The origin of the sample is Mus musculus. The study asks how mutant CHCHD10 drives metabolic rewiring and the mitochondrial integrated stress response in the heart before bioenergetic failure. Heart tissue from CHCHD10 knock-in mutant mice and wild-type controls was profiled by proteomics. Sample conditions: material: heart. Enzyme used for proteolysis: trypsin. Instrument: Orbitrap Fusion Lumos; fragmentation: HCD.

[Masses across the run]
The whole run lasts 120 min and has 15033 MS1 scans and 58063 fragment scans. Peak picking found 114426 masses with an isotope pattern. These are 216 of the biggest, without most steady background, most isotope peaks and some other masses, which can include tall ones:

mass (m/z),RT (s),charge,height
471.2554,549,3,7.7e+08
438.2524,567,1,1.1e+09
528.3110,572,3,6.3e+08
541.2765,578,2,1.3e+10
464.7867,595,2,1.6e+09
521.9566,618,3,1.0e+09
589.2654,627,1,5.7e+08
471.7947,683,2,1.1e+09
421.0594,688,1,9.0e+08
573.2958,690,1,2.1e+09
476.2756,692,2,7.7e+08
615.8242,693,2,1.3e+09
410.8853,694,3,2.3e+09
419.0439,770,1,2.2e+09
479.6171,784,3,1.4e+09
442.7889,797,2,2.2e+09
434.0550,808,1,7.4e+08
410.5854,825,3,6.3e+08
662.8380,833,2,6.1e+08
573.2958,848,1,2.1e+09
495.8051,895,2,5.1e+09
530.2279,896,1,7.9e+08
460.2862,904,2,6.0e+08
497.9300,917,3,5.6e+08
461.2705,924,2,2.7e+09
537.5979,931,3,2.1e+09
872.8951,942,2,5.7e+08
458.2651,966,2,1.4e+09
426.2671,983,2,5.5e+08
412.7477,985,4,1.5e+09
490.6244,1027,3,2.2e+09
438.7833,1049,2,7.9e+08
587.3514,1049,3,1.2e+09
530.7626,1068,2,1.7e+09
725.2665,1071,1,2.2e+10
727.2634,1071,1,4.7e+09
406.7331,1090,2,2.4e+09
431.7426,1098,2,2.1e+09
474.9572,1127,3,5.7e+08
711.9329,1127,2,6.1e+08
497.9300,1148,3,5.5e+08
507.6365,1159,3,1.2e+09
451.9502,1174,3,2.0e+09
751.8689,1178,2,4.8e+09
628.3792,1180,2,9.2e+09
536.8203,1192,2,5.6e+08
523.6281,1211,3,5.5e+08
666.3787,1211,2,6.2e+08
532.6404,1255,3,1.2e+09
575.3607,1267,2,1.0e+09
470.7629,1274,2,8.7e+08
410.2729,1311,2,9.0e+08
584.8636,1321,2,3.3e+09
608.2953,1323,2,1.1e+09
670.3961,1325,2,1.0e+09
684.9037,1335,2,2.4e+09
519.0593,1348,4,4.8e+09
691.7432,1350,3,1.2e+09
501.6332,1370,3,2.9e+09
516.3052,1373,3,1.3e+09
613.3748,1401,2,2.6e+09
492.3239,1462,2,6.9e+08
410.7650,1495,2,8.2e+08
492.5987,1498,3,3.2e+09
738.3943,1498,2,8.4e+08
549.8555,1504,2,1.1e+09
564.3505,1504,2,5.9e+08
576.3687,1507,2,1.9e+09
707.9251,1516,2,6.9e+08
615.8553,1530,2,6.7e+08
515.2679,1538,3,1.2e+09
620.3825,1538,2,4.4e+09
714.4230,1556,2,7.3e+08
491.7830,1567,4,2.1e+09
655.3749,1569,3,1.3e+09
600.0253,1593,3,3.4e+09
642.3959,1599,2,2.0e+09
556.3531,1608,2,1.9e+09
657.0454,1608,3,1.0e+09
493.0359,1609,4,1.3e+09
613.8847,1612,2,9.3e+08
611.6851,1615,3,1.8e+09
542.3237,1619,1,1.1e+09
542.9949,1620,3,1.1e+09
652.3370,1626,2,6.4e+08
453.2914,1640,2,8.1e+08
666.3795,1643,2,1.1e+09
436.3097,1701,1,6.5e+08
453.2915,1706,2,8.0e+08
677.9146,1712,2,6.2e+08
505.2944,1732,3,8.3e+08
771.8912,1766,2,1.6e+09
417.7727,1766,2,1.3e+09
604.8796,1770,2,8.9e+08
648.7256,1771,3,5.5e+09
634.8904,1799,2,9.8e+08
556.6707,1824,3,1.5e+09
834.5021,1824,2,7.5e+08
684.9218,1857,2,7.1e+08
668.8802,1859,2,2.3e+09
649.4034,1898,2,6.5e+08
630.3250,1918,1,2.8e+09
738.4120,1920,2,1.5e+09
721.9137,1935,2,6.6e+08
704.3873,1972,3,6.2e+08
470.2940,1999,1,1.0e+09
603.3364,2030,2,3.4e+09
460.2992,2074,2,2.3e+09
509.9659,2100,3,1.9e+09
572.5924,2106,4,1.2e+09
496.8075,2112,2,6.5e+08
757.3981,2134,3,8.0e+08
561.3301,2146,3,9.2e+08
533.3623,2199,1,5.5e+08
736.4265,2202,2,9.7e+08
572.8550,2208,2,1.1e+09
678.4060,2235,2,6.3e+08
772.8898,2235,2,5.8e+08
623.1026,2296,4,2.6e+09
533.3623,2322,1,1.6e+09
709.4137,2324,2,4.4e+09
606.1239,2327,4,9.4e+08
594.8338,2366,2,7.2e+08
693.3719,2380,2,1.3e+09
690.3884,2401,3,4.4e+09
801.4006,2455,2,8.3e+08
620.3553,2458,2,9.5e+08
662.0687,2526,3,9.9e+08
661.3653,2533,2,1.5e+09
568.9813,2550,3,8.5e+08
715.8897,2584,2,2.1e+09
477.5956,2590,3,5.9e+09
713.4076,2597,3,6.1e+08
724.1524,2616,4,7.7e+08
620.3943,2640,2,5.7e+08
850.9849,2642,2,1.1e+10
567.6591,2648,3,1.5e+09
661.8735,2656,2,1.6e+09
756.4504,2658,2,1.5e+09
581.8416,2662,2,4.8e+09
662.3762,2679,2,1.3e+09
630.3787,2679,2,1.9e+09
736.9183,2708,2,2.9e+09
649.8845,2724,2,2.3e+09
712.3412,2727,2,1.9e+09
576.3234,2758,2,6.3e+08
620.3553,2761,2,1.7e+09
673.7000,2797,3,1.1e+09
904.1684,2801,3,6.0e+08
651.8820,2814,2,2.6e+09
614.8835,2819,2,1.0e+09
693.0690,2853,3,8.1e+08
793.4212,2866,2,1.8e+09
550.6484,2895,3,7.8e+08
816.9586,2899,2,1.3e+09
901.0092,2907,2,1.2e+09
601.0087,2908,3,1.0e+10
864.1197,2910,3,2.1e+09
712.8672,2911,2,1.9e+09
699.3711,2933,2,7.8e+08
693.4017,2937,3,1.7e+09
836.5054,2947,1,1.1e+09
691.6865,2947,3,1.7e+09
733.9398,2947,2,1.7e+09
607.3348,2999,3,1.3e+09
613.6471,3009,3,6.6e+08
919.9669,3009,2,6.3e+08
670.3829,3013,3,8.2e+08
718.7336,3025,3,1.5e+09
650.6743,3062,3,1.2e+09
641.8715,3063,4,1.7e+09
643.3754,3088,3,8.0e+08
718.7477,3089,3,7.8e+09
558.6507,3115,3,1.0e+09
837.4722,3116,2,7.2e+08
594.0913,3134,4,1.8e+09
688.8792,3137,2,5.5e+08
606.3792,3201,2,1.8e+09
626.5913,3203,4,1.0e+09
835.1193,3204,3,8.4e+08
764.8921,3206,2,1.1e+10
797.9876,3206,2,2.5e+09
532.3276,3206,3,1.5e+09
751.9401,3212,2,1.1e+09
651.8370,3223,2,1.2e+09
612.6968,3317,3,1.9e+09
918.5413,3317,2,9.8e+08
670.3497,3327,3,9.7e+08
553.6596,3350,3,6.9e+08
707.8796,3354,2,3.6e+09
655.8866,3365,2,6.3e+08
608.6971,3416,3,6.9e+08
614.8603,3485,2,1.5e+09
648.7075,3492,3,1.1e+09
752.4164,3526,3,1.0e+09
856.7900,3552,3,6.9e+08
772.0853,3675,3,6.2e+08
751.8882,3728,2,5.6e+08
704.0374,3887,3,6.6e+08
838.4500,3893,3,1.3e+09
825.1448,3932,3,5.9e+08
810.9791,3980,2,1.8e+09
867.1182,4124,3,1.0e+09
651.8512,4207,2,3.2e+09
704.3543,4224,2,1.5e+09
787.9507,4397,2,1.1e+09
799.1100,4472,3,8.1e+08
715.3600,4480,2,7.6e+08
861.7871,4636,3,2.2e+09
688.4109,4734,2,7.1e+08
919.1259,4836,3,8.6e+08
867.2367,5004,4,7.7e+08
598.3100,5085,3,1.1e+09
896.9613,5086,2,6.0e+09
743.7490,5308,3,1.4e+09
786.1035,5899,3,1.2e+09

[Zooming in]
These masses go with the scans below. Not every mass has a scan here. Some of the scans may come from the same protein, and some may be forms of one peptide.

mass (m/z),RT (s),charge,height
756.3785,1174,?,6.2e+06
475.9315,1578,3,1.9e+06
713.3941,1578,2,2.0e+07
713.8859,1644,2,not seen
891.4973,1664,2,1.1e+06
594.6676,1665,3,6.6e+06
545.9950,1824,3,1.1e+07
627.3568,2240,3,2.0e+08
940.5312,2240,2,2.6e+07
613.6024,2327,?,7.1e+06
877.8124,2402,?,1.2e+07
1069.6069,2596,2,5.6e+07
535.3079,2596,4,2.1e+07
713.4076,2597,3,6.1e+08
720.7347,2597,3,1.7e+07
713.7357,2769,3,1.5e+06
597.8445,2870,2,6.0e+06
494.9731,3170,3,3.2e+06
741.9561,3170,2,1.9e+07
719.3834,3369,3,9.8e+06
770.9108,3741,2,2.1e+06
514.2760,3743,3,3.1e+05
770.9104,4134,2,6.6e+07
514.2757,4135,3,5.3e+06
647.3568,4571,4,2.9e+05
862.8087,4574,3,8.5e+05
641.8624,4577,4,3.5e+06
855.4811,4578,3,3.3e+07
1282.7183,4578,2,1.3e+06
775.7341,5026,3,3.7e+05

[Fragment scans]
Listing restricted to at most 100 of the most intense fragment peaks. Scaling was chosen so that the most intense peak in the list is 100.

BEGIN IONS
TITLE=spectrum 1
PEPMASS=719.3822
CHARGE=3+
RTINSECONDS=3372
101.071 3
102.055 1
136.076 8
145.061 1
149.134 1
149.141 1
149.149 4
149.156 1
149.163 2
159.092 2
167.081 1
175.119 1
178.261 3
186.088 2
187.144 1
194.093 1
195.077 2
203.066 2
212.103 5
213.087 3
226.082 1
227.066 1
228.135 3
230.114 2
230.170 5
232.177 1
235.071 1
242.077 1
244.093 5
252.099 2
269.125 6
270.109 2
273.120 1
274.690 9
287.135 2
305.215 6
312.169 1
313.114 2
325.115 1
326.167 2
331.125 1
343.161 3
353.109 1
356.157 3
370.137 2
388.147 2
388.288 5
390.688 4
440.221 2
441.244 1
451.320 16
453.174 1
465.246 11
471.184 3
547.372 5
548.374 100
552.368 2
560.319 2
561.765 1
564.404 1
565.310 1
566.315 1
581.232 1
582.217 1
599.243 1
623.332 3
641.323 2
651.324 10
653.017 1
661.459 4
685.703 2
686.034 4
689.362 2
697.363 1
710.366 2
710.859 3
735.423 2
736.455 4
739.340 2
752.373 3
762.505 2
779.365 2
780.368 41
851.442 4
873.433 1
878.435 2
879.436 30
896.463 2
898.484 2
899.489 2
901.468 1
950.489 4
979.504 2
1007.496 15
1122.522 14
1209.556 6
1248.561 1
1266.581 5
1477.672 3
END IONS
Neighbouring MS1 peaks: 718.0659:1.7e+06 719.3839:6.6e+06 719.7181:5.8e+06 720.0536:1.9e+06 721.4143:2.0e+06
Call: [TMTpro]-C[Carbamidomethyl]WEVQDSGQTIPK[TMTpro], probability 0.99
Annotated peaks: [(451.320, "y1 +K[TMTpro]"), (548.374, "y2 +P"), (274.690, "y2^2"), (661.459, "y3 +I"), (762.505, "y4 +T"), (465.246, "b1 +[TMTpro]-C[Carbamidomethyl]"), (651.324, "b2 +W"), (780.368, "b3 +E"), (879.436, "b4 +V"), (1007.496, "b5 +Q"), (1122.522, "b6 +D"), (1209.556, "b7 +S"), (1266.581, "b8 +G"), (566.315, "y8-H2O^2"), (1248.561, "b8-H2O"), (1477.672, "b10-H2O"), (623.332, "a2"), (752.373, "a3"), (851.442, "a4"), (979.504, "a5"), (145.061, "internal SG"), (186.088, "internal GQ"), (203.066, "internal DS"), (212.103, "internal QT-H2O"), (228.135, "internal VQ"), (230.114, "internal QT"), (244.093, "internal QD"), (269.125, "internal GQT-H2O"), (273.120, "internal SGQ"), (287.135, "internal GQT"), (313.114, "internal QDS-H2O"), (331.125, "internal QDS"), (343.161, "internal VQD"), (388.147, "internal QDSG"), (101.071, "imm. Q"), (102.055, "imm. E"), (159.092, "imm. W"), (305.215, "cleaved tag")]

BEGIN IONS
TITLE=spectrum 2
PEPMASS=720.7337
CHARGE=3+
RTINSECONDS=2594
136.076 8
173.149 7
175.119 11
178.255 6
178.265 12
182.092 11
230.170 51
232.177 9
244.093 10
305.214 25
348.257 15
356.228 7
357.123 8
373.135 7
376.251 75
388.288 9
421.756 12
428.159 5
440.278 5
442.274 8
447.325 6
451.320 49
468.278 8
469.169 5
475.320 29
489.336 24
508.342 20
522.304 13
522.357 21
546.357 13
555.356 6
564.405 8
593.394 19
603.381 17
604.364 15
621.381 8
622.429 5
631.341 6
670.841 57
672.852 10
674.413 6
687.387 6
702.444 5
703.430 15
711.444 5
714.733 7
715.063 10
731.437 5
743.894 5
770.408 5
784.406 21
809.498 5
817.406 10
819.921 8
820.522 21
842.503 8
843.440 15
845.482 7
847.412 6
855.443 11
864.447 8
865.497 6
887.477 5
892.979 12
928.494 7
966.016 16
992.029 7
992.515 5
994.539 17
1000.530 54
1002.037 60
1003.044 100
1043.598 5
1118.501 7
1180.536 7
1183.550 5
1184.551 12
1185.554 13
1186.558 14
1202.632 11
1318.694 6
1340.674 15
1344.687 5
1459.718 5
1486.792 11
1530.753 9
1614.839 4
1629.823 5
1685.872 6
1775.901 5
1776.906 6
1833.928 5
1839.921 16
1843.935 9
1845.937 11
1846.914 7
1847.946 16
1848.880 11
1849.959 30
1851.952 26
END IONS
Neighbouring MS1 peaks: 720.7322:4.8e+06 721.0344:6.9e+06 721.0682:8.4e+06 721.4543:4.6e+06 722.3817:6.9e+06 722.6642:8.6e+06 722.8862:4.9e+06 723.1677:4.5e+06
Call: [TMTpro]-AVAQGNLSSADVQAAK[TMTpro] plus a sodium ion in place of a proton (+21.982 Da), site not determined, probability 0.90
Annotated peaks: [(451.320, "y1 +K[TMTpro]"), (522.357, "y2 +A"), (593.394, "y3 +A"), (820.522, "y5 +VQ"), (1202.632, "y9"), (1486.792, "y12 +GNL"), (743.894, "y12^2"), (1614.839, "y13 +Q"), (1685.872, "y14 +A"), (843.440, "y14^2"), (892.979, "y15^2 +V"), (376.251, "b1 +[TMTpro]-A"), (475.320, "b2 +V"), (546.357, "b3 +A"), (674.413, "b4 +Q"), (731.437, "b5 +G"), (845.482, "b6 +N"), (1340.674, "b11"), (348.257, "a1"), (447.325, "a2"), (714.733, "precursor-H2O^3"), (715.063, "precursor-NH3^3"), (305.214, "cleaved tag")]

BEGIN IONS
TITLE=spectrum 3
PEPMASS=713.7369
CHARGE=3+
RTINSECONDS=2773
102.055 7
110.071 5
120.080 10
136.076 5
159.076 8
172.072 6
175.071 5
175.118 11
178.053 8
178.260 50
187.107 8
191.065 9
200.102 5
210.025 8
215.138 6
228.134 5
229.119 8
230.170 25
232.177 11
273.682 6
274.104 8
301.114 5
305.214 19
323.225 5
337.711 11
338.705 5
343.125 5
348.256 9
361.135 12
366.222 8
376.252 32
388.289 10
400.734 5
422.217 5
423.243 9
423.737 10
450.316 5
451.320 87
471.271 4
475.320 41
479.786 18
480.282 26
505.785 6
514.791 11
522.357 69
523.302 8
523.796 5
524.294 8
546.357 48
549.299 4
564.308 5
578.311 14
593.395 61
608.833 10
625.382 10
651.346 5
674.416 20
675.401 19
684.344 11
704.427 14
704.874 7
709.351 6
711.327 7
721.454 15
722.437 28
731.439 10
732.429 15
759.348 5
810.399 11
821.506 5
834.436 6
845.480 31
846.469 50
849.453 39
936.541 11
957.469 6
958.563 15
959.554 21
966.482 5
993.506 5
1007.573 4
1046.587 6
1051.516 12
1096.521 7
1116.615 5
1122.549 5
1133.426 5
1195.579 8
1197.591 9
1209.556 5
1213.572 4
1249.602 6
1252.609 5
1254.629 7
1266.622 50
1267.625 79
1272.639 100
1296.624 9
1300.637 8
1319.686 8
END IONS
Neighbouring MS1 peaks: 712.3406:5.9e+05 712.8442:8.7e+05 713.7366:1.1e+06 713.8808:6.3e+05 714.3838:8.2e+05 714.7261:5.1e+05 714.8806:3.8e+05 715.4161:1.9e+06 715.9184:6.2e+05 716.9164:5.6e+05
Compared with scan 2, the neutral mass is about 20.99 Da lighter. The peaks in common include scan 2's b2, b3, b4, b5, b6, y1, y2 and y3.
Call: [TMTpro]-AVAQGNLSSADVQ[Deamidated]AAK[TMTpro], probability 0.90; or [TMTpro]-AVAQGN[Deamidated]LSSADVQAAK[TMTpro], probability 0.05
Annotated peaks for the leading candidate: [(451.320, "y1 +K[TMTpro]"), (522.357, "y2 +A"), (593.395, "y3 +A"), (722.437, "y4 +Q[Deamidated]"), (821.506, "y5 +V"), (936.541, "y6 +D"), (1007.573, "y7 +A"), (376.252, "b1 +[TMTpro]-A"), (475.320, "b2 +V"), (546.357, "b3 +A"), (674.416, "b4 +Q"), (731.439, "b5 +G"), (845.480, "b6 +N"), (958.563, "b7 +L"), (704.427, "y4-H2O"), (348.256, "a1"), (274.104, "internal SAD"), (361.135, "internal SSAD"), (305.214, "cleaved tag")]

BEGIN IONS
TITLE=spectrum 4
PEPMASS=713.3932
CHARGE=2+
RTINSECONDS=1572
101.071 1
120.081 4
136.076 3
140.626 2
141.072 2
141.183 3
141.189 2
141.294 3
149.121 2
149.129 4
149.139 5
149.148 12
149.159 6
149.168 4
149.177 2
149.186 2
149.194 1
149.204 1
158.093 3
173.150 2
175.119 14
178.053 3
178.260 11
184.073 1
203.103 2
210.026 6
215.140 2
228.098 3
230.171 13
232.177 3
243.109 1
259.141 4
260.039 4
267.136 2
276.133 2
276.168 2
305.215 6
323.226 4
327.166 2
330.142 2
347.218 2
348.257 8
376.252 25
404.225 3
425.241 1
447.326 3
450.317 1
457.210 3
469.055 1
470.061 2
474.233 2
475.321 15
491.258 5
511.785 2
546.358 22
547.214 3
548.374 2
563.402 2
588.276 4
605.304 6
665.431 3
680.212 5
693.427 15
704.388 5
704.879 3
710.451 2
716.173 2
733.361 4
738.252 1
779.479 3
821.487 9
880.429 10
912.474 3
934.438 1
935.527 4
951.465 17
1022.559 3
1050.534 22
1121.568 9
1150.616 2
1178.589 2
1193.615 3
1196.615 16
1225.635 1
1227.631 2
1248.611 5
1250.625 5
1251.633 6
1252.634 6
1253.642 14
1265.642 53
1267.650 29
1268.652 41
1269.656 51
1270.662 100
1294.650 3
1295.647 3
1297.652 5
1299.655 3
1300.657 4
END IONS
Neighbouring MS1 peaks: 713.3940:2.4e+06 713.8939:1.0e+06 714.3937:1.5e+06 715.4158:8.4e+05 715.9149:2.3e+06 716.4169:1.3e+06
Call: [TMTpro]-AVAFQNSQTR, probability 0.99
Annotated peaks: [(175.119, "y1 +R"), (276.168, "y2 +T"), (404.225, "y3 +Q"), (491.258, "y4 +S"), (605.304, "y5 +N"), (733.361, "y6 +Q"), (880.429, "y7 +F"), (951.465, "y8 +A"), (1050.534, "y9 +V"), (376.252, "b1 +[TMTpro]-A"), (475.321, "b2 +V"), (546.358, "b3 +A"), (693.427, "b4 +F"), (821.487, "b5 +Q"), (935.527, "b6 +N"), (1022.559, "b7 +S"), (1150.616, "b8 +Q"), (158.093, "y1-NH3"), (259.141, "y2-NH3"), (474.233, "y4-NH3"), (588.276, "y5-NH3"), (934.438, "y8-NH3"), (348.257, "a1"), (447.326, "a2"), (665.431, "a4"), (704.388, "precursor-H2O^2"), (704.879, "precursor-NH3^2"), (330.142, "internal QNS"), (101.071, "imm. Q"), (120.081, "imm. F"), (305.215, "cleaved tag")]

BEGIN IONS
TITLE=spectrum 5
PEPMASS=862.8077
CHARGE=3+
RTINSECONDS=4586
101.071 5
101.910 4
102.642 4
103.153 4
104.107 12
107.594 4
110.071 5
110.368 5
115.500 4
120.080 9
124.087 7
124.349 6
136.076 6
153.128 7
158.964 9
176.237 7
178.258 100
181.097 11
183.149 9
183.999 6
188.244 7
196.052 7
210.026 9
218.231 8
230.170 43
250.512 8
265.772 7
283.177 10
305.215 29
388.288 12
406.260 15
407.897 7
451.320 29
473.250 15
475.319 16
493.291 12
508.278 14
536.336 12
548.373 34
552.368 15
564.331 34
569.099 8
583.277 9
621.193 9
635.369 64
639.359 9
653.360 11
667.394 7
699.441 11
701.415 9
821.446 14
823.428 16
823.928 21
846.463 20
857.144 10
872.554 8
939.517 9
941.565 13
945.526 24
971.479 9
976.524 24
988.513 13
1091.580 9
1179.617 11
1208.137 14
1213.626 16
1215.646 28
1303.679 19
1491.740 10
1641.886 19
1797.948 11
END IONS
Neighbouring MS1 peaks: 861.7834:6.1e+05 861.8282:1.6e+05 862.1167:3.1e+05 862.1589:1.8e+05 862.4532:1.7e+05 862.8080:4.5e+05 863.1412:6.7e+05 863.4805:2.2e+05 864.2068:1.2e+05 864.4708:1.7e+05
Call: [TMTpro]-TSAAPGGVPLQPQDLEFTK[TMTpro] with a sodium ion in place of a proton (+21.982 Da) (unlocalised), probability 0.90
Annotated peaks: [(451.320, "y1 +K[TMTpro]"), (552.368, "y2 +T"), (699.441, "y3 +F"), (941.565, "y5 +LE"), (1303.679, "y8 +PQD[Cation:Na]"), (1641.886, "y11 +PLQ"), (821.446, "y11^2"), (1797.948, "y13 +GV"), (976.524, "y15^2 +PG"), (406.260, "b1 +[TMTpro]-T"), (493.291, "b2 +S"), (564.331, "b3 +A"), (635.369, "b4 +A"), (846.463, "b7 +PGG"), (945.526, "b8 +V"), (536.336, "a3"), (101.071, "imm. Q"), (120.080, "imm. F"), (305.215, "cleaved tag")]

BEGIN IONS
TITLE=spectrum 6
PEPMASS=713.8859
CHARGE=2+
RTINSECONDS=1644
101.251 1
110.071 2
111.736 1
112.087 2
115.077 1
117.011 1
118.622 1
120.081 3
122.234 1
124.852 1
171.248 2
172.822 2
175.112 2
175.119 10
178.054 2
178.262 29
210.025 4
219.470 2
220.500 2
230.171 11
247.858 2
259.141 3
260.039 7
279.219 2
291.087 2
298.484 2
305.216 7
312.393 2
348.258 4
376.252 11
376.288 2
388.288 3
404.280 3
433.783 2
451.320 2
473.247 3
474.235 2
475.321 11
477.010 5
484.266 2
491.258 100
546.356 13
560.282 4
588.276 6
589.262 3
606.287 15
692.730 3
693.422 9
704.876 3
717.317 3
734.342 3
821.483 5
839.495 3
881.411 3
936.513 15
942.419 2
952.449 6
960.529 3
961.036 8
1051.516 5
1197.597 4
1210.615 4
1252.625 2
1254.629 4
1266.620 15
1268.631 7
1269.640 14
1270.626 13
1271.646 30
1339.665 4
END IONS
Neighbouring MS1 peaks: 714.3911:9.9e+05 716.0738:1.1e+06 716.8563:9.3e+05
Compared with scan 4, the neutral mass is about 0.99 Da heavier. Recurring here: scan 4's b1, b2, b3, b4, b5, y1 and y4. Moved by the same mass: that scan's b6 to 936.513, y5 to 606.287, y6 to 734.342, y7 to 881.411, y8 to 952.449.
Call: [TMTpro]-AVAFQN[Deamidated]SQTR, probability 0.99
Annotated peaks: [(175.119, "y1 +R"), (491.258, "y4 +SQT"), (606.287, "y5 +N[Deamidated]"), (734.342, "y6 +Q"), (881.411, "y7 +F"), (952.449, "y8 +A"), (1051.516, "y9 +V"), (376.252, "b1 +[TMTpro]-A"), (475.321, "b2 +V"), (546.356, "b3 +A"), (693.422, "b4 +F"), (821.483, "b5 +Q"), (936.513, "b6 +N[Deamidated]"), (259.141, "y2-NH3"), (473.247, "y4-H2O"), (474.235, "y4-NH3"), (588.276, "y5-H2O"), (589.262, "y5-NH3"), (717.317, "y6-NH3"), (348.258, "a1"), (704.876, "precursor-H2O^2"), (112.087, "imm. R-NH3"), (120.081, "imm. F"), (305.216, "cleaved tag")]

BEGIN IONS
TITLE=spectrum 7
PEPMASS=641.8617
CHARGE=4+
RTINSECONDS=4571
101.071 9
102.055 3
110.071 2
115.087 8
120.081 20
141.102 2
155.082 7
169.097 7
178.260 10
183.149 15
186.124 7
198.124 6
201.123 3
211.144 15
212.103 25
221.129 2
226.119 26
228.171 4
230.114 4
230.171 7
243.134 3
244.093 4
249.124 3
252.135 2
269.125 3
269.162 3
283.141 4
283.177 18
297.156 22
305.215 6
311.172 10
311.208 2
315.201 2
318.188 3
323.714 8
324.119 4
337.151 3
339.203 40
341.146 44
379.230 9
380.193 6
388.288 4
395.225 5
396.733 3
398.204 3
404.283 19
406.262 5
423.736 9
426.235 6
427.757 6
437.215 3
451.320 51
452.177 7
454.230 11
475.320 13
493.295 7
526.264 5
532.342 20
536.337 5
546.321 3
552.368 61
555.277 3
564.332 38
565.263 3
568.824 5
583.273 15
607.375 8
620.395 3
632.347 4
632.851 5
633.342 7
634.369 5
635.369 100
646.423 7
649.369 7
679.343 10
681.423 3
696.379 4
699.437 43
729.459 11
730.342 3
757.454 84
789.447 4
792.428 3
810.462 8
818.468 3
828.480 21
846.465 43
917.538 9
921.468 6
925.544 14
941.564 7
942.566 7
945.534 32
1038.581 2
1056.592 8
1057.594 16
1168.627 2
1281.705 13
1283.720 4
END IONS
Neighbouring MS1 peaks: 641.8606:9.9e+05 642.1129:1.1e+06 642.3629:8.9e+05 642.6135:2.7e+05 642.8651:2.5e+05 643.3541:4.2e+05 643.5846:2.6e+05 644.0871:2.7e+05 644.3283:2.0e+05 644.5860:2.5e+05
Compared with scan 5, the neutral mass is about 21.98 Da lighter. Shared peaks include that scan's b3, b4, b7, b8, y1, y2, y3 and y5. Shifted by that mass: that scan's y8 to 1281.705.
Call: [TMTpro]-TSAAPGGVPLQPQDLEFTK[TMTpro], probability 0.99
Annotated peaks: [(451.320, "y1 +K[TMTpro]"), (552.368, "y2 +T"), (699.437, "y3 +F"), (828.480, "y4 +E"), (941.564, "y5 +L"), (1056.592, "y6 +D"), (1281.705, "y8 +PQ"), (406.262, "b1 +[TMTpro]-T"), (493.295, "b2 +S"), (564.332, "b3 +A"), (635.369, "b4 +A"), (789.447, "b6 +PG"), (846.465, "b7 +G"), (945.534, "b8 +V"), (1283.720, "b11 +PLQ"), (681.423, "y3-H2O"), (1038.581, "y6-H2O"), (632.347, "y8-H2O^2"), (696.379, "y9-H2O^2"), (546.321, "b3-H2O"), (536.337, "a3"), (607.375, "a4"), (818.468, "a7"), (917.538, "a8"), (141.102, "internal AP-CO"), (155.082, "internal PG"), (169.097, "internal AP"), (183.149, "internal PL-CO"), (198.124, "internal QP-CO"), (211.144, "internal PL"), (212.103, "internal PGG"), (221.129, "internal FT-CO"), (226.119, "internal QP"), (230.114, "internal SAA"), (243.134, "internal LE"), (244.093, "internal QD"), (249.124, "internal FT"), (283.141, "internal APGG"), (297.156, "internal AAPG"), (311.172, "internal PGGV"), (339.203, "internal PLQ"), (341.146, "internal PQD"), (454.230, "internal PQDL"), (583.273, "internal PQDLE"), (679.343, "internal PLQPQD"), (730.342, "internal PQDLEF"), (101.071, "imm. Q"), (102.055, "imm. E"), (120.081, "imm. F"), (305.215, "cleaved tag"), (632.851, "y8-H2O^2+i"), (942.566, "y5+i")]

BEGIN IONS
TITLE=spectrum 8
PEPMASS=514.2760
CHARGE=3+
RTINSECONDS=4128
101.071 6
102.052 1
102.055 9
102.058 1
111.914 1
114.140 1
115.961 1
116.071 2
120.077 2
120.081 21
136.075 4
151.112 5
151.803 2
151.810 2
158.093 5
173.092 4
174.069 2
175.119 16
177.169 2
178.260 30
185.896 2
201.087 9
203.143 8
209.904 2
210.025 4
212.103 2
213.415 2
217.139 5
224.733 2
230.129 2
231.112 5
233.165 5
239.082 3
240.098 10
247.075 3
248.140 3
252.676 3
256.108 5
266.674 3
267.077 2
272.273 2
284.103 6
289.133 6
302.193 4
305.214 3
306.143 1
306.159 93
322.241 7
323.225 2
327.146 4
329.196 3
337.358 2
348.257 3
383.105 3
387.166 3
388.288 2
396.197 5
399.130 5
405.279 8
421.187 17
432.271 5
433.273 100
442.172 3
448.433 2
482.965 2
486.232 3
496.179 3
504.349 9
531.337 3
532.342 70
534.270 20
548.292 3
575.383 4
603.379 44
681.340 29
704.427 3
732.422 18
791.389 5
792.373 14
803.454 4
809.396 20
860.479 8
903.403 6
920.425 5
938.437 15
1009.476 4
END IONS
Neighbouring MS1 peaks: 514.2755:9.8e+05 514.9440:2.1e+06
Call: [TMTpro]-QVAEQFLN[Deamidated]MR, probability 0.99
Annotated peaks: [(175.119, "y1 +R"), (306.159, "y2 +M"), (421.187, "y3 +N[Deamidated]"), (534.270, "y4 +L"), (681.340, "y5 +F"), (809.396, "y6 +Q"), (938.437, "y7 +E"), (1009.476, "y8 +A"), (433.273, "b1 +[TMTpro]-Q"), (532.342, "b2 +V"), (603.379, "b3 +A"), (732.422, "b4 +E"), (860.479, "b5 +Q"), (158.093, "y1-NH3"), (289.133, "y2-NH3"), (792.373, "y6-NH3"), (920.425, "y7-H2O"), (405.279, "a1"), (504.349, "a2"), (575.383, "a3"), (704.427, "a4"), (173.092, "internal AE-CO"), (201.087, "internal AE"), (247.075, "internal N[Deamidated]M"), (101.071, "imm. Q"), (102.055, "imm. E"), (120.081, "imm. F"), (305.214, "cleaved tag")]

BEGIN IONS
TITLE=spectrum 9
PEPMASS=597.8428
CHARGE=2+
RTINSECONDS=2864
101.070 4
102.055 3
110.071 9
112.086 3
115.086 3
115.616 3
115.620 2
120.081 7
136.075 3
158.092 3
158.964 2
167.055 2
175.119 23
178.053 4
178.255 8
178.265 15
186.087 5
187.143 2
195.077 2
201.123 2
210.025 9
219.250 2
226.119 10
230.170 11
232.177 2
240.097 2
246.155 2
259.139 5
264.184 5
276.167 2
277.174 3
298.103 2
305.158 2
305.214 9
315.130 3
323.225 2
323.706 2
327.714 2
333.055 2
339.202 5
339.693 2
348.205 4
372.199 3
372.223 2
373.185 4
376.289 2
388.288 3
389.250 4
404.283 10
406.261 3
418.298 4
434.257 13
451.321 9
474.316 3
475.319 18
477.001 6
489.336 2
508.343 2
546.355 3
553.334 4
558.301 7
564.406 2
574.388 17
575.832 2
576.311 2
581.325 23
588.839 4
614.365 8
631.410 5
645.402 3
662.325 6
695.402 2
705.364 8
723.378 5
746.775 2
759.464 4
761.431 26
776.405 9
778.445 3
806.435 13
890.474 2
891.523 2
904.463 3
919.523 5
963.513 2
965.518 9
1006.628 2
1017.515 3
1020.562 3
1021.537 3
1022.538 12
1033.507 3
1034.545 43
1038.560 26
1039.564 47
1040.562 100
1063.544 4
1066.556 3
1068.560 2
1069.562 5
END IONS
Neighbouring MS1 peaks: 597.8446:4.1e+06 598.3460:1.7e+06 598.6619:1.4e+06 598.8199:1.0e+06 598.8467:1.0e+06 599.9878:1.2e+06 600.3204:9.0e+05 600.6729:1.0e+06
Call: [TMTpro]-EFPQLTR, probability 0.95
Annotated peaks: [(175.119, "y1 +R"), (276.167, "y2 +T"), (389.250, "y3 +L"), (614.365, "y5 +PQ"), (761.431, "y6 +F"), (434.257, "b1 +[TMTpro]-E"), (581.325, "b2 +F"), (806.435, "b4 +PQ"), (919.523, "b5 +L"), (1020.562, "b6 +T"), (158.092, "y1-NH3"), (259.139, "y2-NH3"), (372.223, "y3-NH3"), (406.261, "a1"), (553.334, "a2"), (778.445, "a4"), (891.523, "a5"), (588.839, "precursor-H2O^2"), (339.202, "internal PQL"), (373.185, "internal FPQ"), (101.070, "imm. Q"), (102.055, "imm. E"), (112.086, "imm. R-NH3"), (120.081, "imm. F"), (305.214, "cleaved tag")]

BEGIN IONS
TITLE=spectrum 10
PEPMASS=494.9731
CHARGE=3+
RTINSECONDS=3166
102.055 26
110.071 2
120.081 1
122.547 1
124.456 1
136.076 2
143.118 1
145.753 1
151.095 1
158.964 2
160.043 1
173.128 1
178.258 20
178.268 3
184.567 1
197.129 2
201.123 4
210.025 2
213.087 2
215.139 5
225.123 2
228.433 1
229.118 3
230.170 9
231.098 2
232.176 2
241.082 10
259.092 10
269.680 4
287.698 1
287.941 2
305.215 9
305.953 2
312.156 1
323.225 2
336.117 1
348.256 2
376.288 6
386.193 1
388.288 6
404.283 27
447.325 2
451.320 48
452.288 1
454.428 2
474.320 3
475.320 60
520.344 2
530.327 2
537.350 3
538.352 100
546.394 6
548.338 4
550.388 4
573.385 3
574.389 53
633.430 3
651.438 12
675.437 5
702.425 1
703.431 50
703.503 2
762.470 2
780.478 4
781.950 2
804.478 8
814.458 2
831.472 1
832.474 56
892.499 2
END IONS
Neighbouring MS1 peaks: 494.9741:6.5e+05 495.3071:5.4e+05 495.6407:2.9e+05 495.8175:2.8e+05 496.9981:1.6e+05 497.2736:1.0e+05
Call: [TMTpro]-VAVEELSK[TMTpro], probability 0.99
Annotated peaks: [(451.320, "y1 +K[TMTpro]"), (538.352, "y2 +S"), (269.680, "y2^2"), (651.438, "y3 +L"), (780.478, "y4 +E"), (404.283, "b1 +[TMTpro]-V"), (475.320, "b2 +A"), (574.389, "b3 +V"), (703.431, "b4 +E"), (832.474, "b5 +E"), (520.344, "y2-H2O"), (633.430, "y3-H2O"), (762.470, "y4-H2O"), (892.499, "y5-NH3"), (814.458, "b5-H2O"), (376.288, "a1"), (447.325, "a2"), (546.394, "a3"), (675.437, "a4"), (804.478, "a5"), (173.128, "internal LS-CO"), (201.123, "internal LS"), (229.118, "internal VE"), (231.098, "internal EE-CO"), (241.082, "internal EE-H2O"), (259.092, "internal EE"), (102.055, "imm. E"), (305.215, "cleaved tag")]

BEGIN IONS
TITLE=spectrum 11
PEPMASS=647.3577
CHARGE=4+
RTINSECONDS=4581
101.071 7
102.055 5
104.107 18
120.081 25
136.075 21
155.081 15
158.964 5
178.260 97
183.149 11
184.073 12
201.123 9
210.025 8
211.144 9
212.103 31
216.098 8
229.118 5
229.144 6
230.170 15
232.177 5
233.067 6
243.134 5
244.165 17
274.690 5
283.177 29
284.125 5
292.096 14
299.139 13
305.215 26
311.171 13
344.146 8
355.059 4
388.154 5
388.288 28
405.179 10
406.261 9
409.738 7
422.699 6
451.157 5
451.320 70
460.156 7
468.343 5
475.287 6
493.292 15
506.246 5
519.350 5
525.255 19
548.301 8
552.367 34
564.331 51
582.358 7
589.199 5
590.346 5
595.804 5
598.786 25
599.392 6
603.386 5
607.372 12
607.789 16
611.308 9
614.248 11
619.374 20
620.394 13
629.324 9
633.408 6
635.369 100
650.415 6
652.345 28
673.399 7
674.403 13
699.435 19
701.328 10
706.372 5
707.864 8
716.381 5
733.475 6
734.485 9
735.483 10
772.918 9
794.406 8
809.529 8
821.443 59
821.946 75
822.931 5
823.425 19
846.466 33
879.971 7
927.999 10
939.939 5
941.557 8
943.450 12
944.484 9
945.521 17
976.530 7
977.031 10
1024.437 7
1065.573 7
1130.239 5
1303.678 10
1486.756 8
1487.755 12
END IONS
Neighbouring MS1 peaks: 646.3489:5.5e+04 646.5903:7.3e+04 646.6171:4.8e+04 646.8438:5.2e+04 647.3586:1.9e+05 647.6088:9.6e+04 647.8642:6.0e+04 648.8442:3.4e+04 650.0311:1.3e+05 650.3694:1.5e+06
The same neutral mass as scan 5, in a different charge state and at about the same time. The peaks in common include scan 5's b8, y1, y2, y3, y5, y8, y11^2 and y15^2.
Call: [TMTpro]-TSAAPGGVPLQPQDLEFTK[TMTpro], carrying a sodium ion in place of a proton (+21.982 Da) at an undetermined site, probability 0.90
Annotated peaks: [(451.320, "y1 +K[TMTpro]"), (552.367, "y2 +T"), (699.435, "y3 +F"), (941.557, "y5 +LE"), (1303.678, "y8 +PQD[Cation:Na]"), (652.345, "y8^2"), (716.381, "y9^2 +Q"), (772.918, "y10^2 +L"), (821.443, "y11^2 +P"), (927.999, "y14^2 +GGV"), (976.530, "y15^2 +P"), (406.261, "b1 +[TMTpro]-T"), (493.292, "b2 +S"), (564.331, "b3 +A"), (635.369, "b4 +A"), (846.466, "b7 +PGG"), (945.521, "b8 +V"), (707.864, "y9-NH3^2"), (475.287, "b2-H2O"), (607.372, "a4"), (212.103, "internal PGG"), (311.171, "internal PGGV"), (101.071, "imm. Q"), (102.055, "imm. E"), (120.081, "imm. F"), (305.215, "cleaved tag"), (821.946, "y11^2+i"), (977.031, "y15^2+i")]

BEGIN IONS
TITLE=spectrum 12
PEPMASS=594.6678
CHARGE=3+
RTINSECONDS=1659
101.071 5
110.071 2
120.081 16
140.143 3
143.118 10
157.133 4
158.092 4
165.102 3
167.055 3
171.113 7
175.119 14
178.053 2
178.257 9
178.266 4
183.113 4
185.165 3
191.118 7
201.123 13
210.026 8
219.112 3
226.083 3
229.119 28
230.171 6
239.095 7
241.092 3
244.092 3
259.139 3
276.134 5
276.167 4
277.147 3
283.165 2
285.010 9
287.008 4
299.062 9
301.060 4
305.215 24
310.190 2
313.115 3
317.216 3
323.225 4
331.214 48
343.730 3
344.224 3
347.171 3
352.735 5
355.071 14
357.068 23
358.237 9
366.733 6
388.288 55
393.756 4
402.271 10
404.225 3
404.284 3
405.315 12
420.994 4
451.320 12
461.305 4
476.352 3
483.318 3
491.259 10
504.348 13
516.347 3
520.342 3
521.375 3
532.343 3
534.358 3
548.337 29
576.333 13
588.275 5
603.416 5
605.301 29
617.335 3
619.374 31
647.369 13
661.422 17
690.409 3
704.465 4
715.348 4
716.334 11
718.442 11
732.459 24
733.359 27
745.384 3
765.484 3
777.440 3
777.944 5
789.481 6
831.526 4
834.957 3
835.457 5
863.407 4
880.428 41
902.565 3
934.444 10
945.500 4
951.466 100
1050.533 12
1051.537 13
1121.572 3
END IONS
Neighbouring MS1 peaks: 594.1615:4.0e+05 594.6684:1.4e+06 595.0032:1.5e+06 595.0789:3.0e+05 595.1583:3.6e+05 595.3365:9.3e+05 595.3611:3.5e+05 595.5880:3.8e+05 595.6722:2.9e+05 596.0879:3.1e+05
Relative to scan 4, this peptide measures about 356.21 Da heavier. Shared peaks include that scan's y2, y3, y4, y5, y6, y7, y8 and y9. Shifted by that mass: that scan's b1 to 732.459 (b4 here), b2 to 831.526 (b5 here), b3 to 902.565 (b6 here).
Call: IDK[TMTpro]AVAFQNSQTR, probability 0.99
Annotated peaks: [(175.119, "y1 +R"), (276.167, "y2 +T"), (404.225, "y3 +Q"), (491.259, "y4 +S"), (605.301, "y5 +N"), (733.359, "y6 +Q"), (880.428, "y7 +F"), (951.466, "y8 +A"), (1050.533, "y9 +V"), (1121.572, "y10 +A"), (777.440, "y11^2 +K[TMTpro]"), (834.957, "y12^2 +D"), (229.119, "b2 +ID"), (661.422, "b3 +K[TMTpro]"), (331.214, "b3^2"), (732.459, "b4 +A"), (366.733, "b4^2"), (831.526, "b5 +V"), (902.565, "b6 +A"), (158.092, "y1-NH3"), (259.139, "y2-NH3"), (588.275, "y5-NH3"), (715.348, "y6-H2O"), (716.334, "y6-NH3"), (863.407, "y7-NH3"), (934.444, "y8-NH3"), (201.123, "a2"), (704.465, "a4"), (143.118, "internal AV-CO"), (171.113, "internal AV"), (191.118, "internal AF-CO"), (219.112, "internal AF"), (276.134, "internal FQ"), (347.171, "internal AFQ"), (476.352, "internal K[TMTpro]A-CO"), (504.348, "internal K[TMTpro]A"), (520.342, "internal DK[TMTpro]-CO"), (548.337, "internal DK[TMTpro]"), (603.416, "internal K[TMTpro]AV"), (619.374, "internal DK[TMTpro]A"), (718.442, "internal DK[TMTpro]AV"), (101.071, "imm. Q"), (120.081, "imm. F"), (305.215, "cleaved tag"), (777.944, "y11^2+i"), (835.457, "y12^2+i"), (1051.537, "y9+i")]

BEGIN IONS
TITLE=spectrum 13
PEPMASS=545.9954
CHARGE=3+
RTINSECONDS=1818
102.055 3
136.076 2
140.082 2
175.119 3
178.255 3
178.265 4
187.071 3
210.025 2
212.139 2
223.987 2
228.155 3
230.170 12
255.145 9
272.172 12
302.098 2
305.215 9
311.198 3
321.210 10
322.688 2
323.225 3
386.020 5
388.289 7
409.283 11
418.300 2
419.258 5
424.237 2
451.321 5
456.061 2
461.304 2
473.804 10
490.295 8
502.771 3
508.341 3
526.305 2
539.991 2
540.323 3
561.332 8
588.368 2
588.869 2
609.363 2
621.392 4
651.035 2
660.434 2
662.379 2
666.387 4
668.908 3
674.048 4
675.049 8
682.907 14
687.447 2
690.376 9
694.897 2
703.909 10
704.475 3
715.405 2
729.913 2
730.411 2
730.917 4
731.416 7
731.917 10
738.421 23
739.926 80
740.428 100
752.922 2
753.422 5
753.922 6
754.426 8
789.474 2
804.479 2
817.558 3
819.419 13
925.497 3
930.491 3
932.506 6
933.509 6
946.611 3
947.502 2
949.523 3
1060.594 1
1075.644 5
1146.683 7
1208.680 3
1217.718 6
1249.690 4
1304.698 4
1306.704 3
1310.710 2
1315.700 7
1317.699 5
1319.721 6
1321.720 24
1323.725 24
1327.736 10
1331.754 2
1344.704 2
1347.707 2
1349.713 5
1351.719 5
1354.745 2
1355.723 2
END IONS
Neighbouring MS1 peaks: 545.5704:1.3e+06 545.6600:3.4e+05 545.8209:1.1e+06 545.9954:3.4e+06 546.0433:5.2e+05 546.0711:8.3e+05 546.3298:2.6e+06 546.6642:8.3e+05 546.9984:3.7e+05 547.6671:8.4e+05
Call: [TMTpro]-NAAEELK[TMTpro]PR, probability 0.99
Annotated peaks: [(175.119, "y1 +R"), (272.172, "y2 +P"), (704.475, "y3 +K[TMTpro]"), (817.558, "y4 +L"), (409.283, "y4^2"), (473.804, "y5^2 +E"), (1075.644, "y6 +E"), (1146.683, "y7 +A"), (1217.718, "y8 +A"), (609.363, "y8^2"), (419.258, "b1 +[TMTpro]-N"), (490.295, "b2 +A"), (561.332, "b3 +A"), (690.376, "b4 +E"), (819.419, "b5 +E"), (932.506, "b6 +L"), (682.907, "b7^2 +K[TMTpro]"), (255.145, "y2-NH3"), (687.447, "y3-NH3"), (662.379, "a4"), (539.991, "precursor-H2O^3"), (540.323, "precursor-NH3^3"), (804.479, "internal EELK[TMTpro]"), (102.055, "imm. E"), (305.215, "cleaved tag"), (933.509, "b6+i")]

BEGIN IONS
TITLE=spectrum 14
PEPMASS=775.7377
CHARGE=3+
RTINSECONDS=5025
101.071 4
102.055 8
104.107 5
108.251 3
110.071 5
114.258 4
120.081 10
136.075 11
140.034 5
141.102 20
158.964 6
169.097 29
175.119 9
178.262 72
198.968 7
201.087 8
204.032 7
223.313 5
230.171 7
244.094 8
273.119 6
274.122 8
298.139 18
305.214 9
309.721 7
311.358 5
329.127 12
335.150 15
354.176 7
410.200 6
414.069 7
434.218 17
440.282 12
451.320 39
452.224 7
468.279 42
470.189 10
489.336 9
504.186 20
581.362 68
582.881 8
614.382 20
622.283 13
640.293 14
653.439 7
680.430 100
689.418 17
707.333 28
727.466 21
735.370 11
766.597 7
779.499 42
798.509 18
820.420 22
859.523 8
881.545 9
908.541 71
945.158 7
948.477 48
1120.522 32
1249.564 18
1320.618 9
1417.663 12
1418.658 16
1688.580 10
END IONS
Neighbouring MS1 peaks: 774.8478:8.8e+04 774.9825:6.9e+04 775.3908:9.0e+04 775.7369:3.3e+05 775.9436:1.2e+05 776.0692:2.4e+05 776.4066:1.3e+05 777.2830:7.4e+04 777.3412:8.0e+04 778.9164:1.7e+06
Call: [TMTpro]-YLVVEPAEGDGALC[Carbamidomethyl]LVC[Carbamidomethyl]R, probability 0.99
Annotated peaks: [(175.119, "y1 +R"), (335.150, "y2 +C[Carbamidomethyl]"), (434.218, "y3 +V"), (707.333, "y5 +C[Carbamidomethyl]L"), (820.420, "y6 +L"), (948.477, "y8 +GA"), (1120.522, "y10 +GD"), (1249.564, "y11 +E"), (1417.663, "y13 +PA"), (468.279, "b1 +[TMTpro]-Y"), (581.362, "b2 +L"), (680.430, "b3 +V"), (779.499, "b4 +V"), (908.541, "b5 +E"), (440.282, "a1"), (141.102, "internal PA-CO"), (169.097, "internal PA"), (201.087, "internal AE"), (244.094, "internal DGA"), (274.122, "internal LC[Carbamidomethyl]"), (298.139, "internal EPA"), (470.189, "internal PAEGD"), (102.055, "imm. E"), (136.075, "imm. Y"), (305.214, "cleaved tag"), (1418.658, "y13+i")]

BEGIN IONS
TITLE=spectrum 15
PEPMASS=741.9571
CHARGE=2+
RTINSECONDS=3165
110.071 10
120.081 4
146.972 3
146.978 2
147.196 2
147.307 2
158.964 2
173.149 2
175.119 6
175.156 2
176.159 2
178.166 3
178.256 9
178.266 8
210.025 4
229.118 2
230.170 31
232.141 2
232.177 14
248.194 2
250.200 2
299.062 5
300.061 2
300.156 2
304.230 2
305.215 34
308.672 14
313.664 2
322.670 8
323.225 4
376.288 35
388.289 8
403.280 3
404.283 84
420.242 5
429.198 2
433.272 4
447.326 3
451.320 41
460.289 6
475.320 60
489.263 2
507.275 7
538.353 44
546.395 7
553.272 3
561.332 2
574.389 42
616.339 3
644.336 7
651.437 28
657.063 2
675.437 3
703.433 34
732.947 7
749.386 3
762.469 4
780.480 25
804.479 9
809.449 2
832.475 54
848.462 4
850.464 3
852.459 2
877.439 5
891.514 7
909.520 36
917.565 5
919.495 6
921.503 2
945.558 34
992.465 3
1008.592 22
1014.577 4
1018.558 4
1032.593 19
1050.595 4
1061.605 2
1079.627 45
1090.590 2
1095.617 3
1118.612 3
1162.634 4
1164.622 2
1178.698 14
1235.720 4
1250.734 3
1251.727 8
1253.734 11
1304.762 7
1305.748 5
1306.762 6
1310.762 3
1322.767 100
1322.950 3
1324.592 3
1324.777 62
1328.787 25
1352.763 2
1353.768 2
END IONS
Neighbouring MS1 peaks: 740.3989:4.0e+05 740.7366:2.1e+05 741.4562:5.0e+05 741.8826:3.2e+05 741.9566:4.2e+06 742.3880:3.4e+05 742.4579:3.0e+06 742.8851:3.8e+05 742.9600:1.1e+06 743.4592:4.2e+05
The same neutral mass as scan 10, in a different charge state and at about the same time. Shared peaks include scan 10's b2, b3, b4, b5, y1, y2, y3 and y4.
Call: [TMTpro]-VAVEELSK[TMTpro], probability 0.99
Annotated peaks: [(451.320, "y1 +K[TMTpro]"), (538.353, "y2 +S"), (651.437, "y3 +L"), (780.480, "y4 +E"), (909.520, "y5 +E"), (1008.592, "y6 +V"), (1079.627, "y7 +A"), (404.283, "b1 +[TMTpro]-V"), (475.320, "b2 +A"), (574.389, "b3 +V"), (703.433, "b4 +E"), (832.475, "b5 +E"), (945.558, "b6 +L"), (1032.593, "b7 +S"), (762.469, "y4-H2O"), (891.514, "y5-H2O"), (1014.577, "b7-H2O"), (376.288, "a1"), (447.326, "a2"), (546.395, "a3"), (675.437, "a4"), (804.479, "a5"), (917.565, "a6"), (732.947, "precursor-H2O^2"), (229.118, "internal VE"), (300.156, "internal AVE"), (429.198, "internal AVEE"), (305.215, "cleaved tag")]

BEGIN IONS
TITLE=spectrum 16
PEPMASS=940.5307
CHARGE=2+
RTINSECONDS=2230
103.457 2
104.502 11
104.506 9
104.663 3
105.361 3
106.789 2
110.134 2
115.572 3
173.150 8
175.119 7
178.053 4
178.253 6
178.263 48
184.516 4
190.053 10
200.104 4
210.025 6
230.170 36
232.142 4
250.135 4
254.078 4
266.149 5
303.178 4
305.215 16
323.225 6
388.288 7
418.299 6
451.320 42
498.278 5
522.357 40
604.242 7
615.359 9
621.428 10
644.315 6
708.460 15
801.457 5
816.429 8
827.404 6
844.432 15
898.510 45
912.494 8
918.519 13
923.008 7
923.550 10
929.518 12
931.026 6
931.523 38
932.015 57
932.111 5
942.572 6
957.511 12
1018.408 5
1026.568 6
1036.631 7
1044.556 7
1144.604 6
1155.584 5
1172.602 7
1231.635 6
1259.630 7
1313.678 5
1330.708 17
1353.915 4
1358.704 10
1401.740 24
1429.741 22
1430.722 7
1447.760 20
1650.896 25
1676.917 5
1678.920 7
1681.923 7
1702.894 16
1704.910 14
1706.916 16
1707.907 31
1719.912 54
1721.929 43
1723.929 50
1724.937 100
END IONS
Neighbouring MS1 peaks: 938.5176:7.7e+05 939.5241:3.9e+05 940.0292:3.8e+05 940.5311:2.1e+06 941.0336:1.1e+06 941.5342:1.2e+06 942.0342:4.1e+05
Call: RGNNTTSLLSQSVAK[TMTpro], probability 0.99
Annotated peaks: [(451.320, "y1 +K[TMTpro]"), (522.357, "y2 +A"), (621.428, "y3 +V"), (708.460, "y4 +S"), (923.550, "y6 +SQ"), (1036.631, "y7 +L"), (1723.929, "y14"), (644.315, "b6"), (844.432, "b8 +SL"), (957.511, "b9 +L"), (1044.556, "b10 +S"), (1172.602, "b11 +Q"), (1259.630, "b12 +S"), (1358.704, "b13 +V"), (1429.741, "b14 +A"), (1706.916, "y14-NH3"), (827.404, "b8-NH3"), (1155.584, "b11-NH3"), (816.429, "a8"), (929.518, "a9"), (1144.604, "a11"), (1231.635, "a12"), (1330.708, "a13"), (1401.740, "a14"), (931.523, "precursor-H2O^2"), (932.015, "precursor-NH3^2"), (305.215, "cleaved tag"), (1707.907, "y14-NH3+i"), (1724.937, "y14+i")]

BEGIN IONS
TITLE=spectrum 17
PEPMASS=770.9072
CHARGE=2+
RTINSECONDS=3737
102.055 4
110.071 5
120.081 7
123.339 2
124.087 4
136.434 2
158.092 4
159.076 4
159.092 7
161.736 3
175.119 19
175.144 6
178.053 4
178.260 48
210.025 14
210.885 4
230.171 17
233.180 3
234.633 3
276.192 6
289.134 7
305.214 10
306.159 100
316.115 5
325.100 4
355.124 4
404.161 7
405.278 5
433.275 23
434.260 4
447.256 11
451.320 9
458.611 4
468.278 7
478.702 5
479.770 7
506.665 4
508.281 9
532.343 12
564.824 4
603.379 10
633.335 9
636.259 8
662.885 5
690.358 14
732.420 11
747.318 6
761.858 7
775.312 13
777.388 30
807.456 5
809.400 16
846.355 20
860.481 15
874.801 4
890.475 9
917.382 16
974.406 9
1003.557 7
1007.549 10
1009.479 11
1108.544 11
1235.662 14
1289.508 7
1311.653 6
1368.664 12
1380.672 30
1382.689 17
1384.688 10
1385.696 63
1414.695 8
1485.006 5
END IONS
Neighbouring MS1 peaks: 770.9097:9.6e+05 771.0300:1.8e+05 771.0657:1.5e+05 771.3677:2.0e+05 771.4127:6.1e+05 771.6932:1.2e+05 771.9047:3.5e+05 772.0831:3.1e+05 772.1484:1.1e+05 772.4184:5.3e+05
The same neutral mass as scan 8, at another charge, but 7 min earlier. The peaks in common include that scan's b2, b3, b4, b5, y1, y2, y6 and y8.
Call: [TMTpro]-QVAEQFLN[Deamidated]MR, probability 0.99
Annotated peaks: [(175.119, "y1 +R"), (306.159, "y2 +M"), (809.400, "y6"), (1009.479, "y8 +AE"), (1108.544, "y9 +V"), (433.275, "b1 +[TMTpro]-Q"), (532.343, "b2 +V"), (603.379, "b3 +A"), (732.420, "b4 +E"), (860.481, "b5 +Q"), (1007.549, "b6 +F"), (1235.662, "b8 +LN[Deamidated]"), (158.092, "y1-NH3"), (289.134, "y2-NH3"), (404.161, "y3-NH3"), (405.278, "a1"), (102.055, "imm. E"), (120.081, "imm. F"), (305.214, "cleaved tag")]

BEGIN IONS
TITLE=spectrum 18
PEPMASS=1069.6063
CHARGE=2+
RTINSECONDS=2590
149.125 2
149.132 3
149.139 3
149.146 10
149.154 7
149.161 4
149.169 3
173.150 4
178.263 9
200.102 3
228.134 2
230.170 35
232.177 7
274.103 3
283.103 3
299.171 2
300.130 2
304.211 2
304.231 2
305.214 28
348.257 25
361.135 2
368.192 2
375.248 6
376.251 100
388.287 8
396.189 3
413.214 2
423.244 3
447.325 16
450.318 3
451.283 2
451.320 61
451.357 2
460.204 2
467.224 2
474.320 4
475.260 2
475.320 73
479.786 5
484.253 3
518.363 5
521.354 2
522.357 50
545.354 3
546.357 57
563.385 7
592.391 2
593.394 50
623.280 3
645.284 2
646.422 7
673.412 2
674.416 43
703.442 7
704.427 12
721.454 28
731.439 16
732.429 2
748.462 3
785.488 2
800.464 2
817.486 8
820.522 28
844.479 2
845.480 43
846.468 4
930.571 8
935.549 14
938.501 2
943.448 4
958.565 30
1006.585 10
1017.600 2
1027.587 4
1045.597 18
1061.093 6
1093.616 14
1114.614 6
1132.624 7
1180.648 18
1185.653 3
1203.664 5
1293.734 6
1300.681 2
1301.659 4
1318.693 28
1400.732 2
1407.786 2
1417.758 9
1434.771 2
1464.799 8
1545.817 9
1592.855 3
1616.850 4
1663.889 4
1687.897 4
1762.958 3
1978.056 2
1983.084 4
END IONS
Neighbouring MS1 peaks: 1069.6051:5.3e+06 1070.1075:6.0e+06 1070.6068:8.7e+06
Compared with scan 3, this peptide measures about 0.99 Da lighter. The peaks in common include that scan's b3, b4, b5, b6, b7, y1, y2 and y3. Shifted by that mass: scan 3's y4 to 721.454, y5 to 820.522, y6 to 935.549, y7 to 1006.585.
Call: [TMTpro]-AVAQGNLSSADVQAAK[TMTpro], probability 0.99
Annotated peaks: [(451.320, "y1 +K[TMTpro]"), (522.357, "y2 +A"), (593.394, "y3 +A"), (721.454, "y4 +Q"), (820.522, "y5 +V"), (935.549, "y6 +D"), (1006.585, "y7 +A"), (1093.616, "y8 +S"), (1180.648, "y9 +S"), (1293.734, "y10 +L"), (1407.786, "y11 +N"), (1464.799, "y12 +G"), (1592.855, "y13 +Q"), (1663.889, "y14 +A"), (1762.958, "y15 +V"), (376.251, "b1 +[TMTpro]-A"), (475.320, "b2 +V"), (546.357, "b3 +A"), (674.416, "b4 +Q"), (731.439, "b5 +G"), (845.480, "b6 +N"), (958.565, "b7 +L"), (1045.597, "b8 +S"), (1132.624, "b9 +S"), (1203.664, "b10 +A"), (1318.693, "b11 +D"), (1417.758, "b12 +V"), (1545.817, "b13 +Q"), (1616.850, "b14 +A"), (1687.897, "b15 +A"), (703.442, "y4-H2O"), (704.427, "y4-NH3"), (1027.587, "b8-H2O"), (1114.614, "b9-H2O"), (1185.653, "b10-H2O"), (1300.681, "b11-H2O"), (1301.659, "b11-NH3"), (1400.732, "b12-NH3"), (348.257, "a1"), (447.325, "a2"), (518.363, "a3"), (646.422, "a4"), (817.486, "a6"), (930.571, "a7"), (1017.600, "a8"), (1061.093, "precursor-NH3^2"), (200.102, "internal AQ"), (228.134, "internal NL"), (274.103, "internal SAD"), (299.171, "internal VAQ"), (300.130, "internal QGN"), (361.135, "internal SSAD"), (413.214, "internal QGNL"), (305.214, "cleaved tag")]

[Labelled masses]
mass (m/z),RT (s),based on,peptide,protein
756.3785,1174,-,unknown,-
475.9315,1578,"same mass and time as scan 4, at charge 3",[TMTpro]-AVAFQNSQTR,Uqcrc2
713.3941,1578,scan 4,[TMTpro]-AVAFQNSQTR,Uqcrc2
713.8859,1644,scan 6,[TMTpro]-AVAFQN[Deamidated]SQTR,Uqcrc2
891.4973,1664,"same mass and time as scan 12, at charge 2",IDK[TMTpro]AVAFQNSQTR,Uqcrc2
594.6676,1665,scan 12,IDK[TMTpro]AVAFQNSQTR,Uqcrc2
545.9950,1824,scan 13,[TMTpro]-NAAEELK[TMTpro]PR,Rae1
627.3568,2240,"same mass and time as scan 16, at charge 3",RGNNTTSLLSQSVAK[TMTpro],Uqcrc2
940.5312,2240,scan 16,RGNNTTSLLSQSVAK[TMTpro],Uqcrc2
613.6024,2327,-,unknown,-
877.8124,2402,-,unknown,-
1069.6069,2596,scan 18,[TMTpro]-AVAQGNLSSADVQAAK[TMTpro],Uqcrc2
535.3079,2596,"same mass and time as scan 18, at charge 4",[TMTpro]-AVAQGNLSSADVQAAK[TMTpro],Uqcrc2
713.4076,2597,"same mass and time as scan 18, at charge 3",[TMTpro]-AVAQGNLSSADVQAAK[TMTpro],Uqcrc2
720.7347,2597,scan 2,"[TMTpro]-AVAQGNLSSADVQAAK[TMTpro] and a sodium ion in place of a proton (+21.982 Da), position not fixed by the fragments",Uqcrc2
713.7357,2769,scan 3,[TMTpro]-AVAQGNLSSADVQ[Deamidated]AAK[TMTpro] (site uncertain),Uqcrc2
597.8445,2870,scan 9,[TMTpro]-EFPQLTR,Ndufb2
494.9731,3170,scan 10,[TMTpro]-VAVEELSK[TMTpro],Nqo2
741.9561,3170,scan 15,[TMTpro]-VAVEELSK[TMTpro],Nqo2
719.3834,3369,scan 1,[TMTpro]-C[Carbamidomethyl]WEVQDSGQTIPK[TMTpro],Rae1
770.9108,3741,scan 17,[TMTpro]-QVAEQFLN[Deamidated]MR,Uqcrc2
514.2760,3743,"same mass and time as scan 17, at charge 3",[TMTpro]-QVAEQFLN[Deamidated]MR,Uqcrc2
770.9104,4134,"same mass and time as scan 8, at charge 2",[TMTpro]-QVAEQFLN[Deamidated]MR,Uqcrc2
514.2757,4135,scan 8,[TMTpro]-QVAEQFLN[Deamidated]MR,Uqcrc2
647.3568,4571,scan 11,[TMTpro]-TSAAPGGVPLQPQDLEFTK[TMTpro] + a sodium ion in place of a proton (+21.982 Da) (site open),Uqcrc2
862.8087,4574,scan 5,[TMTpro]-TSAAPGGVPLQPQDLEFTK[TMTpro] with a sodium ion in place of a proton (+21.982 Da); the site is not settled,Uqcrc2
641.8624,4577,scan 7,[TMTpro]-TSAAPGGVPLQPQDLEFTK[TMTpro],Uqcrc2
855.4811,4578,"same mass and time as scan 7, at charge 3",[TMTpro]-TSAAPGGVPLQPQDLEFTK[TMTpro],Uqcrc2
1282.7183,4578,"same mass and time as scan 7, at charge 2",[TMTpro]-TSAAPGGVPLQPQDLEFTK[TMTpro],Uqcrc2
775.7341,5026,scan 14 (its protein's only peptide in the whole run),[TMTpro]-YLVVEPAEGDGALC[Carbamidomethyl]LVC[Carbamidomethyl]R,Epm2aip1 (rests on one peptide)

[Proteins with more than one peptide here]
- Scans 1 and 13: 2 peptides of mRNA export factor (Rae1, Q8C570). These scans cover residues 68-80 and 357-365 of its 368 residues.
- Scans 2, 3, 4, 5, 6, 7, 8, 11, 12, 16, 17 and 18: 6 peptides of Cytochrome b-c1 complex subunit 2, mitochondrial (Uqcrc2, Q9DB77). These scans cover residues 24-42, 160-172, 232-241, 301-315 and 360-375 of its 453 residues.